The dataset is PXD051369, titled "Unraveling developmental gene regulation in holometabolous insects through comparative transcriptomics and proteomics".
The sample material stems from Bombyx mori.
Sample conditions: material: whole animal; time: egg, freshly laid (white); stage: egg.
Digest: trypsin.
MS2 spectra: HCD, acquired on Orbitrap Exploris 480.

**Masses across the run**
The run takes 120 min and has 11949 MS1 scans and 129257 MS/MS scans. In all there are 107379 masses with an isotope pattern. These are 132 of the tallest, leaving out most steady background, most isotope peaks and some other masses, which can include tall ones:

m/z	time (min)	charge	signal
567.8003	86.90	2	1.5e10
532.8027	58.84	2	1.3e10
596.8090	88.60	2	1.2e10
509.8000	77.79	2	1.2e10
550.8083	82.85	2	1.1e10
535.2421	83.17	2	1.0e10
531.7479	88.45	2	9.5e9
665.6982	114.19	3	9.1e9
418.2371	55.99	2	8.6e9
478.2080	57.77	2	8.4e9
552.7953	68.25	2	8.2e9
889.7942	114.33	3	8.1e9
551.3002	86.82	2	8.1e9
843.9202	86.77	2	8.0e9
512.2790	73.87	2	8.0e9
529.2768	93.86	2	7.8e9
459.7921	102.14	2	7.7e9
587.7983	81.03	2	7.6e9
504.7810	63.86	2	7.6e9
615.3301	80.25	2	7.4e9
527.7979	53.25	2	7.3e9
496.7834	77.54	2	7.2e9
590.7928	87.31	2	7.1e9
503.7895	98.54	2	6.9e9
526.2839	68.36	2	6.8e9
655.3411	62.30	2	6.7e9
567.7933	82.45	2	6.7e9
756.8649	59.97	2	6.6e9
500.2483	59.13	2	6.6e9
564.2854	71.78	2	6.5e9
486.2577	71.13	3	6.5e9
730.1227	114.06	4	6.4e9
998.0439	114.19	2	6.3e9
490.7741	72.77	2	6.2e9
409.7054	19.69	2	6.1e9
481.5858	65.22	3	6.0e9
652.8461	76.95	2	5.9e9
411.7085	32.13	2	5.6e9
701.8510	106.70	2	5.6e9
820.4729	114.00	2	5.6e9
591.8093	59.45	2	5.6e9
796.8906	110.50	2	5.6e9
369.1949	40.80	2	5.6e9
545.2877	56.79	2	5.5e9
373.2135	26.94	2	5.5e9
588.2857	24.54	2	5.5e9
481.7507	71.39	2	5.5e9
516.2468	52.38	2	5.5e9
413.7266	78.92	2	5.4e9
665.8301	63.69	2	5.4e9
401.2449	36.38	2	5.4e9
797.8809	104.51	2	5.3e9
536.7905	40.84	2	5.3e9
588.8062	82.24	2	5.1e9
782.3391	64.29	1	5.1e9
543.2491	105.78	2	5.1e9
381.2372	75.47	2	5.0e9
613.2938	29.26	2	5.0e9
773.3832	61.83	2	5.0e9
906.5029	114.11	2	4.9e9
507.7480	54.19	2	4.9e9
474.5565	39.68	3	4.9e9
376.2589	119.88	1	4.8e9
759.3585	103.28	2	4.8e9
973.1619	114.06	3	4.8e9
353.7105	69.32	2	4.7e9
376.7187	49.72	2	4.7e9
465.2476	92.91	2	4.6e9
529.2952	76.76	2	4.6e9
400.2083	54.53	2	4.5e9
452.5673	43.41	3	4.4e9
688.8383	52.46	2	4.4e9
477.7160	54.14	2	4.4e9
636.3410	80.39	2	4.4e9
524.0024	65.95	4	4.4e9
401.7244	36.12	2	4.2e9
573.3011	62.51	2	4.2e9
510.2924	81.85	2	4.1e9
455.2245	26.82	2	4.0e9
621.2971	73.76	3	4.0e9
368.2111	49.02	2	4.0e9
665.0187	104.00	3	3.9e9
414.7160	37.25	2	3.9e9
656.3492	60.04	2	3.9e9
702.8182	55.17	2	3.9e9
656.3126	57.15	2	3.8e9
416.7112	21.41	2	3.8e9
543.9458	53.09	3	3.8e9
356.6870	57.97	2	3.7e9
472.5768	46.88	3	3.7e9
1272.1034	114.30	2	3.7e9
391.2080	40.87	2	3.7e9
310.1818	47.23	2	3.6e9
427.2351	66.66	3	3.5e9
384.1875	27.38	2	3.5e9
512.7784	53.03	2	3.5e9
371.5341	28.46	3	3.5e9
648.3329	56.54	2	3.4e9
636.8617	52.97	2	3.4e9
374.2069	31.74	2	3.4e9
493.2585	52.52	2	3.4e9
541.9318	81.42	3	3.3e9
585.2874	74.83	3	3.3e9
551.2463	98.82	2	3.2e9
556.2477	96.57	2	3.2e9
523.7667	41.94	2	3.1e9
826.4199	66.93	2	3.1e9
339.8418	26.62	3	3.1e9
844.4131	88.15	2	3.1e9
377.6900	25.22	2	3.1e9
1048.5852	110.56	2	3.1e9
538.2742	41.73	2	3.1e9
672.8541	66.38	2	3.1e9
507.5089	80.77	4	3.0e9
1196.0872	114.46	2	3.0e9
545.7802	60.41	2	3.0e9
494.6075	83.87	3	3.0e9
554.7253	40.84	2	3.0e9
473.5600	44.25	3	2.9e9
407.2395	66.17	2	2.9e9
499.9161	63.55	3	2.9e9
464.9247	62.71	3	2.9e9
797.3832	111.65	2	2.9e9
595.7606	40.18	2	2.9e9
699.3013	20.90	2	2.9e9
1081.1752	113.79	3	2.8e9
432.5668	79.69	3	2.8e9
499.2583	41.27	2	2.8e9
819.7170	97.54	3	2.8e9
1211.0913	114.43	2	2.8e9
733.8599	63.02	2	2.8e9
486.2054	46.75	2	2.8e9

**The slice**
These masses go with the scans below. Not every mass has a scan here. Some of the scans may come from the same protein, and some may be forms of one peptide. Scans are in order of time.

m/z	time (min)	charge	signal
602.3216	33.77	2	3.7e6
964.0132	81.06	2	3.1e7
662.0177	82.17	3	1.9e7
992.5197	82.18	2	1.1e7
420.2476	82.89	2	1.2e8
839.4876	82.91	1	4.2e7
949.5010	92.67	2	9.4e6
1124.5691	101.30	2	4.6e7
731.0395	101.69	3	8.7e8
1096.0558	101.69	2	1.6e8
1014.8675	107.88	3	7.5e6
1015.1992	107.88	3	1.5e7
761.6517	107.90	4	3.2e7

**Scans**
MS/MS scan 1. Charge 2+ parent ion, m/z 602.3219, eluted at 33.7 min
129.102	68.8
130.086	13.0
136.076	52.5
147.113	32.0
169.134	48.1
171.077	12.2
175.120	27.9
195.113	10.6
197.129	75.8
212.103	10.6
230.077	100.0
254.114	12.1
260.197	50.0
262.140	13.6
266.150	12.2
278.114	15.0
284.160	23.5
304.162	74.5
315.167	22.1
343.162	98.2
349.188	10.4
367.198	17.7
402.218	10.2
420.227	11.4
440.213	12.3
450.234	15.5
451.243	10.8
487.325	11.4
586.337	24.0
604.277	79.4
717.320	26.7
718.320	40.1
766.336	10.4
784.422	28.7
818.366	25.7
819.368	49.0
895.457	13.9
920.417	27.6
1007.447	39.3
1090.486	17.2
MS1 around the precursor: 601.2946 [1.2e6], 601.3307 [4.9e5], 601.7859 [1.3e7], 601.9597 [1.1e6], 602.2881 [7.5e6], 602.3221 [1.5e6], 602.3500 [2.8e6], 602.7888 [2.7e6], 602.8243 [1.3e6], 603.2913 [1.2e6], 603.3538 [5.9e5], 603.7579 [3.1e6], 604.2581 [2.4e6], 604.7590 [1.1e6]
Interpretation: KYQPTPNIDK
ID confidence: more likely than not
Source protein: Vitellogenin (VG, Q27309), if the peptide is right
Fragment annotation: 129.102 is y1-H2O; 130.086 is y1-NH3; 136.076 is immonium Y; 147.113 is y1; 262.140 is y2; 349.188 is b6-H2O^2; 402.218 is b3-H2O; 420.227 is b3; 784.422 is y7; 895.457 is y8-NH3

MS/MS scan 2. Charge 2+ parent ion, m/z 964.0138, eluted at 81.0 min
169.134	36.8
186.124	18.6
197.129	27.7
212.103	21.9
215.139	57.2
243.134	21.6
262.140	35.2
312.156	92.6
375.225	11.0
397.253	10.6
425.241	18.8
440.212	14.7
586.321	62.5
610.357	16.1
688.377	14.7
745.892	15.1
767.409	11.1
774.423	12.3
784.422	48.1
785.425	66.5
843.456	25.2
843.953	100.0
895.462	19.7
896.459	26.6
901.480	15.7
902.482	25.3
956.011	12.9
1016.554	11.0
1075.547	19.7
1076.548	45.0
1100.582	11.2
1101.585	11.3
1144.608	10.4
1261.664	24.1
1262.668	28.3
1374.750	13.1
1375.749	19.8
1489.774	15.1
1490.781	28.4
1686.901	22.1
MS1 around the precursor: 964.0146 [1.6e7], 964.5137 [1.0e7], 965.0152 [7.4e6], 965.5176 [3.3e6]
Interpretation: ELPVDLK(+57.02)YQPTPNIDK
ID confidence: less likely
Source protein: Vitellogenin (VG, Q27309), if the peptide is right
Fragment annotation: 215.139 is a2; 243.134 is b2; 262.140 is y2; 312.156 is internal PVD; 375.225 is y3; 425.241 is internal LPVD; 440.212 is internal PNID; 586.321 is y5; 610.357 is internal PVDLK(+57.02); 784.422 is y7; 785.425 is y13-H2O^2; 895.462 is y8-NH3; 1075.547 is y9

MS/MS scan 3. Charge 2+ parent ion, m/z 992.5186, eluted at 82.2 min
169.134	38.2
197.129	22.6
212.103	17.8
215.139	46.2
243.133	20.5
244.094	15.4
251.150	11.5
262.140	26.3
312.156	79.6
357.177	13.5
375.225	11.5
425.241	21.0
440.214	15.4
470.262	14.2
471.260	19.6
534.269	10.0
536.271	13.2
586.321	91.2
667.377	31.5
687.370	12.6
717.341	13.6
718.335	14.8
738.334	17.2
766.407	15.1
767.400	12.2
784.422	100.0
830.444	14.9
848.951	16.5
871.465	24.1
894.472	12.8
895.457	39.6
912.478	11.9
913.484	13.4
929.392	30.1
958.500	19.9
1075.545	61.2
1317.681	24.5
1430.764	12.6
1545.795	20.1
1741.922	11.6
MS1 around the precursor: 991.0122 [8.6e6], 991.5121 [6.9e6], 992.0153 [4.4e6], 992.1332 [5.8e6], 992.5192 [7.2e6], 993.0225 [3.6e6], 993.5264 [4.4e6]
Interpretation: ELPVDLK(+114.03)YQPTPNIDK
ID confidence: highly likely
Source protein: Vitellogenin (VG, Q27309)
Fragment annotation: 169.134 is internal PV-CO; 197.129 is internal PV; 212.103 is internal PN; 215.139 is a2; 243.133 is b2; 262.140 is y2; 312.156 is internal PVD; 375.225 is y3; 425.241 is internal LPVD; 440.214 is internal PNID; 471.260 is y4-H2O; 536.271 is b5-H2O; 586.321 is y5; 667.377 is b6; 687.370 is y6; 766.407 is y7-H2O; 767.400 is y7-NH3; 784.422 is y7; 871.465 is y14^2; 894.472 is y8-H2O; 895.457 is y8-NH3; 912.478 is y8; 913.484 is y8 isotope; 1075.545 is y9; 1317.681 is y10; 1430.764 is y11; 1545.795 is y12; 1741.922 is y14

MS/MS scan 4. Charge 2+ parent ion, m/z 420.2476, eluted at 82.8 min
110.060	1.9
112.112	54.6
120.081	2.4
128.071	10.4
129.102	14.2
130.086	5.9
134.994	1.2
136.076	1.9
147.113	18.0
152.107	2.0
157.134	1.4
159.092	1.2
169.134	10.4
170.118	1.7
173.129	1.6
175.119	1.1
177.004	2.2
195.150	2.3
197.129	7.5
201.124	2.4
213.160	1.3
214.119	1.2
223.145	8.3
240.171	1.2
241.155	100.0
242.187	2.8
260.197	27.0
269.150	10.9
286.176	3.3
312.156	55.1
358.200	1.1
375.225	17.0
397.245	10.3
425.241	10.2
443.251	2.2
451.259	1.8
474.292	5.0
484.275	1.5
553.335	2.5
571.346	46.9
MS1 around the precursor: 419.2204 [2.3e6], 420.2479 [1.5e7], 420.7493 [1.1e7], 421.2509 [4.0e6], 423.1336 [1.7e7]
Interpretation: (+26.02)-ELPVDLK
ID confidence: highly likely
Source protein: Vitellogenin (VG, Q27309)
Fragment annotation: 128.071 is a1; 129.102 is y1-H2O; 130.086 is y1-NH3; 147.113 is y1; 169.134 is internal PV-CO; 197.129 is internal PV; 241.155 is a2; 242.187 is y2-H2O; 260.197 is y2; 269.150 is b2; 286.176 is y5^2; 312.156 is internal PVD; 358.200 is y3-NH3; 375.225 is y3; 425.241 is internal LPVD; 474.292 is y4; 553.335 is y5-H2O; 571.346 is y5

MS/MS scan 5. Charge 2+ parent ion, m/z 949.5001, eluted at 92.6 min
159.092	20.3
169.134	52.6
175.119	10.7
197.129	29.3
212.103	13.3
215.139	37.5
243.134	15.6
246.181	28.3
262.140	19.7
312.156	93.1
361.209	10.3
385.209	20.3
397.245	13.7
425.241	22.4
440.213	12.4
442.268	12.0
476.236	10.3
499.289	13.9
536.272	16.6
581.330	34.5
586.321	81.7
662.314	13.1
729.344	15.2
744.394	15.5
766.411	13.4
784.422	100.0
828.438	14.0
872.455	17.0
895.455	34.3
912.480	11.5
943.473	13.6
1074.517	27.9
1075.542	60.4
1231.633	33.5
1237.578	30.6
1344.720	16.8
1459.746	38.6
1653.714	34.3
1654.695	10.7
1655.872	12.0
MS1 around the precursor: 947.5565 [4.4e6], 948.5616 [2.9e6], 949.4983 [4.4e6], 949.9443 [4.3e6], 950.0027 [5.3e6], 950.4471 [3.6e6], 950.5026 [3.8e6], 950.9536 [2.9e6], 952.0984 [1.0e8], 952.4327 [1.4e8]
Relative to scan 3, the neutral mass is about 86.04 Da lighter. Shared peaks include that scan's b2, y2, y5, y7, y8 and y9. Shifted by that mass, divided by the ion's charge: that scan's y10 to 1231.633, y11 to 1344.720, y12 to 1459.746, y14 to 1655.872, y14^2 to 828.438.
Interpretation: ELPVDLK(+27.99)YQPTPNIDK
ID confidence: highly likely
Source protein: Vitellogenin (VG, Q27309)
Fragment annotation: 169.134 is internal PV-CO; 197.129 is internal PV; 212.103 is internal PN; 215.139 is a2; 243.134 is b2; 262.140 is y2; 312.156 is internal PVD; 385.209 is internal DLK(+27.99); 425.241 is internal LPVD; 440.213 is internal PNID; 536.272 is b5-H2O; 581.330 is internal PVDLK(+27.99); 586.321 is y5; 744.394 is internal PVDLK(+27.99)Y; 766.411 is y7-H2O; 784.422 is y7; 828.438 is y14^2; 895.455 is y8-NH3; 912.480 is y8; 1075.542 is y9; 1231.633 is y10; 1344.720 is y11; 1459.746 is y12; 1655.872 is y14

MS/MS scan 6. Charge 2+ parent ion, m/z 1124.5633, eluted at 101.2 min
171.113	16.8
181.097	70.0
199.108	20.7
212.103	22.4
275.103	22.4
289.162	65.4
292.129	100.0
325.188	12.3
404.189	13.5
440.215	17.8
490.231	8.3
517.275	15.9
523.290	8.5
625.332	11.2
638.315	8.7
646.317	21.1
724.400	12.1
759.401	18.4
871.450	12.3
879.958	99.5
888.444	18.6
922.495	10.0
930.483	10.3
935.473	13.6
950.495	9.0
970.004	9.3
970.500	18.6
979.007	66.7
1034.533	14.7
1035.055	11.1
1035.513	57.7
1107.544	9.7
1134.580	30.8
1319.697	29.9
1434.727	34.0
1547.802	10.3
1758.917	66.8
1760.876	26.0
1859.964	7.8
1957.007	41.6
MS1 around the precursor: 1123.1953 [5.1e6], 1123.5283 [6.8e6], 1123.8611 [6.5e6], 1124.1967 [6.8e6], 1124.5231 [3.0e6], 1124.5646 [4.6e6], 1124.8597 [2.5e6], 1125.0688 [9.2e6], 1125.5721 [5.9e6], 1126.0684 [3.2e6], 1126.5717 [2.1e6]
Interpretation: YQPTPNIDK(+57.02)VFEIEIDGGR
ID confidence: more likely than not
Source protein: Vitellogenin (VG, Q27309), if the peptide is right
Fragment annotation: 171.113 is internal PT-CO; 181.097 is internal PT-H2O; 199.108 is internal PT; 212.103 is internal PN; 275.103 is b2-NH3; 289.162 is y3; 292.129 is b2; 325.188 is internal PNI; 404.189 is y4; 440.215 is internal PNID; 490.231 is b4; 517.275 is y5; 523.290 is internal PTPNI; 625.332 is internal PNIDK(+57.02); 638.315 is internal PTPNID; 646.317 is y6; 724.400 is internal PNIDK(+57.02)V; 759.401 is y7; 871.450 is y15-NH3^2; 879.958 is y15^2; 888.444 is y8; 930.483 is y16^2; 970.004 is y17-H2O^2; 970.500 is y17-NH3^2; 979.007 is y17^2; 1035.513 is y9; 1134.580 is y10; 1319.697 is y11; 1434.727 is y12; 1547.802 is y13; 1758.917 is y15; 1859.964 is y16; 1957.007 is y17

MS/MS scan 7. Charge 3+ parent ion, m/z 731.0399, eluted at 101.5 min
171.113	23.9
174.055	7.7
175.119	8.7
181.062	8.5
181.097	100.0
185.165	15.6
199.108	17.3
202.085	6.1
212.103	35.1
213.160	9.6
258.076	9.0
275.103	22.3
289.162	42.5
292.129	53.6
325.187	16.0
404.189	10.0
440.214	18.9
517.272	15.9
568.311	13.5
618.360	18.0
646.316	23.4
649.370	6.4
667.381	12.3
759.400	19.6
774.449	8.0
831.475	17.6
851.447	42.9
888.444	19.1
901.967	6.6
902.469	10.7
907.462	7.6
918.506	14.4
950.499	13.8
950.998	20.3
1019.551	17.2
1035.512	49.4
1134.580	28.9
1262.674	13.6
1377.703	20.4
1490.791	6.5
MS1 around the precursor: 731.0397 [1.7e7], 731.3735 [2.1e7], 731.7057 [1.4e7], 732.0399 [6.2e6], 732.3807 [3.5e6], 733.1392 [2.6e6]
Interpretation: YQPTPNIDKVFEIEIDGGR
ID confidence: almost certain
Source protein: Vitellogenin (VG, Q27309)
Fragment annotation: 171.113 is internal PT-CO; 175.119 is y1; 181.097 is internal PT-H2O; 199.108 is internal PT; 212.103 is internal PN; 275.103 is b2-NH3; 289.162 is y3; 292.129 is b2; 325.187 is internal PNI; 404.189 is y4; 440.214 is internal PNID; 517.272 is y5; 568.311 is internal PNIDK; 646.316 is y6; 667.381 is internal PNIDKV; 759.400 is y7; 851.447 is y15^2; 888.444 is y8; 901.967 is y16^2; 902.469 is y16^2 isotope; 950.499 is y17^2; 950.998 is y17^2 isotope; 1035.512 is y9; 1134.580 is y10; 1262.674 is y11; 1377.703 is y12; 1490.791 is y13

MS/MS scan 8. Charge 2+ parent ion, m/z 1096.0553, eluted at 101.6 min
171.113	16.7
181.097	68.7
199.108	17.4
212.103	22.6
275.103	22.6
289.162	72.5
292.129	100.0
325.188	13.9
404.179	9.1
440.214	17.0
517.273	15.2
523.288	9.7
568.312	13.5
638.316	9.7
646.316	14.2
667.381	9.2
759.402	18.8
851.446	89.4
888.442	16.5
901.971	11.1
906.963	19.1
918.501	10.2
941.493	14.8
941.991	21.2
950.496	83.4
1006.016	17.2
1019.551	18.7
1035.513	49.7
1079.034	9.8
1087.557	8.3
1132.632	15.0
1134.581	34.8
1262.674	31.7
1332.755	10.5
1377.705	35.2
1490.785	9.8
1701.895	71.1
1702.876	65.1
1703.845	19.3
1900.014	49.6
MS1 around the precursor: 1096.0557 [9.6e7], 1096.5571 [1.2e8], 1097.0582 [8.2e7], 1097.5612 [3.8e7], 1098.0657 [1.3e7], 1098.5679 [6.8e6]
The same neutral mass as scan 7, at another charge and at about the same time. Recurring here: scan 7's y9, y10, y11, y12, y13, y15^2, y16^2 and y17^2.
Interpretation: YQPTPNIDKVFEIEIDGGR
ID confidence: almost certain
Source protein: Vitellogenin (VG, Q27309)
Fragment annotation: 171.113 is internal PT-CO; 181.097 is internal PT-H2O; 199.108 is internal PT; 212.103 is internal PN; 275.103 is b2-NH3; 289.162 is y3; 292.129 is b2; 325.188 is internal PNI; 440.214 is internal PNID; 517.273 is y5; 523.288 is internal PTPNI; 568.312 is internal PNIDK; 638.316 is internal PTPNID; 646.316 is y6; 667.381 is internal PNIDKV; 759.402 is y7; 851.446 is y15^2; 888.442 is y8; 901.971 is y16^2; 941.493 is y17-H2O^2; 941.991 is y17-NH3^2; 950.496 is y17^2; 1006.016 is y18-NH3^2; 1035.513 is y9; 1134.581 is y10; 1262.674 is y11; 1377.705 is y12; 1490.785 is y13; 1701.895 is y15
Likely also present: IVAGFENESLLTSGGVTIAGTR [z=2] - 918.501 is y10; 1019.551 is y11; 1132.632 is y12; 1332.755 is y14

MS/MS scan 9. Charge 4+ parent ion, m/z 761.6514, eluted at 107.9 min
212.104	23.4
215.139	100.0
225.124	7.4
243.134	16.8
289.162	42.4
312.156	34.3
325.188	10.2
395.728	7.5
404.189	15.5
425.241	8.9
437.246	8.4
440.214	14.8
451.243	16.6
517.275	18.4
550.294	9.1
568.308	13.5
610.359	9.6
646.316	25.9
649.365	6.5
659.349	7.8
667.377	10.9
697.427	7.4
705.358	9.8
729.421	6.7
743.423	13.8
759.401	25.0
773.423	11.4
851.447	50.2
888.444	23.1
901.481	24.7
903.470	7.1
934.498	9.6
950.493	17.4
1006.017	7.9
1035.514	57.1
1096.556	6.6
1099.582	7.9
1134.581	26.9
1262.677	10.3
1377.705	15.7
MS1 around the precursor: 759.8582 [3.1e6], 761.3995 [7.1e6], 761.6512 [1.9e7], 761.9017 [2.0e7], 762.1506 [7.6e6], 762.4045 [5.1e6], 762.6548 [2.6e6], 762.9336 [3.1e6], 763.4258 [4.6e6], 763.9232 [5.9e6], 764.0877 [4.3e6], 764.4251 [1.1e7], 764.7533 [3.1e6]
Interpretation: ELPVDLK(+58.01)YQPTPNIDKVFEIEIDGGR
ID confidence: less likely
Source protein: Vitellogenin (VG, Q27309), if the peptide is right
Fragment annotation: 212.104 is internal PN; 215.139 is a2; 225.124 is b2-H2O; 243.134 is b2; 289.162 is y3; 312.156 is internal PVD; 325.188 is internal PNI; 404.189 is y4; 425.241 is internal LPVD; 440.214 is internal PNID; 517.275 is y5; 568.308 is internal PNIDK; 646.316 is y6; 667.377 is internal PNIDKV; 759.401 is y7; 851.447 is y15^2; 888.444 is y8; 950.493 is y17^2; 1006.017 is y18-NH3^2; 1035.514 is y9; 1134.581 is y10; 1262.677 is y11; 1377.705 is y12

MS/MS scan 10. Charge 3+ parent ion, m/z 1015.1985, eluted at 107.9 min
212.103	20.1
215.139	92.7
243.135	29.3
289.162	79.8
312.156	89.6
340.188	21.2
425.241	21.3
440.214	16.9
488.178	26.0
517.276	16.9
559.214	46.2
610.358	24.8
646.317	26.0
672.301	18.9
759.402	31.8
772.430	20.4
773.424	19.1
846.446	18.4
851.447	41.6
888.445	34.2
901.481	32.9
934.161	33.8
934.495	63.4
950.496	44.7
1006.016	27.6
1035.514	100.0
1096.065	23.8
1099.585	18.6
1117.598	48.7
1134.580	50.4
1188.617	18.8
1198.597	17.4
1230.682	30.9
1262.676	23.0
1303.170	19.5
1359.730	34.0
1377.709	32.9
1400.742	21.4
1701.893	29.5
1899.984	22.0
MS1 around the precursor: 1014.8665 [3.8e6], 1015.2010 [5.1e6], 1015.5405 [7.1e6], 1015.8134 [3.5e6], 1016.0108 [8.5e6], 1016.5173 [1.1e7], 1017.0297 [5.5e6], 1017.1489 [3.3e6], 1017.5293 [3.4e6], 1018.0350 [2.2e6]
Interpretation: ELPVDLK(+58.01)YQPTPNIDKVFEIEIDGGR
ID confidence: about even
Source protein: Vitellogenin (VG, Q27309), if the peptide is right
Fragment annotation: 212.103 is internal PN; 215.139 is a2; 243.135 is b2; 289.162 is y3; 312.156 is internal PVD; 340.188 is b3; 425.241 is internal LPVD; 440.214 is internal PNID; 517.276 is y5; 646.317 is y6; 759.402 is y7; 851.447 is y15^2; 888.445 is y8; 950.496 is y17^2; 1006.016 is y18-NH3^2; 1035.514 is y9; 1096.065 is y19^2; 1134.580 is y10; 1262.676 is y11; 1303.170 is y22^2; 1377.709 is y12; 1701.893 is y15; 1899.984 is y17

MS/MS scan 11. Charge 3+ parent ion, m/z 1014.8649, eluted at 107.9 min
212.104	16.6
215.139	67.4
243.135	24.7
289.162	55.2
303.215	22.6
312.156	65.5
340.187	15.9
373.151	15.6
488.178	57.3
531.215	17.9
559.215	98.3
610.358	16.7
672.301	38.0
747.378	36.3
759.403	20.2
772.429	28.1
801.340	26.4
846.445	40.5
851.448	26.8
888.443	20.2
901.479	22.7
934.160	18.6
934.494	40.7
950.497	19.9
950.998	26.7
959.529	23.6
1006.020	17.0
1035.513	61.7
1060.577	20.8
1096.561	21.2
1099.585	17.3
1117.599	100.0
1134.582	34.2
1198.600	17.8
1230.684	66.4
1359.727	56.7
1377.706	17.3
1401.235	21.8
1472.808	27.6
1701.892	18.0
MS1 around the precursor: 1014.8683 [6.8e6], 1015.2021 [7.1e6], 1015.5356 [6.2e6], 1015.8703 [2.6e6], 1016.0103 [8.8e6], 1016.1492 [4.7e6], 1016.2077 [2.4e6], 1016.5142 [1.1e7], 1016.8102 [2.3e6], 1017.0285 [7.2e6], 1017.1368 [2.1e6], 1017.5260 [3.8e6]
Interpretation: ELPVDLK(+57.02)YQPTPNIDKVFEIEIDGGR
ID confidence: less likely
Source protein: Vitellogenin (VG, Q27309), if the peptide is right
Fragment annotation: 215.139 is a2; 243.135 is b2; 289.162 is y3; 312.156 is internal PVD; 340.187 is b3; 610.358 is internal PVDLK(+57.02); 759.403 is y7; 851.448 is y15^2; 888.443 is y8; 934.160 is y24^3; 934.494 is y24^3 isotope; 950.497 is y17^2; 950.998 is y17^2 isotope; 1006.020 is y18-NH3^2; 1035.513 is y9; 1134.582 is y10; 1377.706 is y12; 1701.892 is y15

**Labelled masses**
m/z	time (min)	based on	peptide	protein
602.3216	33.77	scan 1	KYQPTPNIDK (uncertain)	VG, if the peptide is right
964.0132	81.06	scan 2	ELPVDLK(+57.02)YQPTPNIDK (only a guess)	VG, if the peptide is right
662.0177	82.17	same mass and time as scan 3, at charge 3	ELPVDLK(+114.03)YQPTPNIDK	VG
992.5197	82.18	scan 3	ELPVDLK(+114.03)YQPTPNIDK	VG
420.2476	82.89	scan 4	(+26.02)-ELPVDLK	VG
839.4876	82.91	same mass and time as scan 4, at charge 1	(+26.02)-ELPVDLK	VG
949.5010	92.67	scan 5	ELPVDLK(+27.99)YQPTPNIDK	VG
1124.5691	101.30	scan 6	YQPTPNIDK(+57.02)VFEIEIDGGR (uncertain)	VG, if the peptide is right
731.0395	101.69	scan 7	YQPTPNIDKVFEIEIDGGR	VG
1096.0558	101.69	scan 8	YQPTPNIDKVFEIEIDGGR	VG
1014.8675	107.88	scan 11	ELPVDLK(+57.02)YQPTPNIDKVFEIEIDGGR (only a guess)	VG, if the peptide is right
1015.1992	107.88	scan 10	ELPVDLK(+58.01)YQPTPNIDKVFEIEIDGGR (only a guess)	VG, if the peptide is right
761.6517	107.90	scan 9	ELPVDLK(+58.01)YQPTPNIDKVFEIEIDGGR (only a guess)	VG, if the peptide is right

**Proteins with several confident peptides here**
- Scans 3, 4, 5, 7 and 8: 3 peptides of Vitellogenin (VG, Q27309). These scans cover residues 97-122 of its 1782 residues. Scans 1, 2, 6, 9, 10 and 11 may belong here too.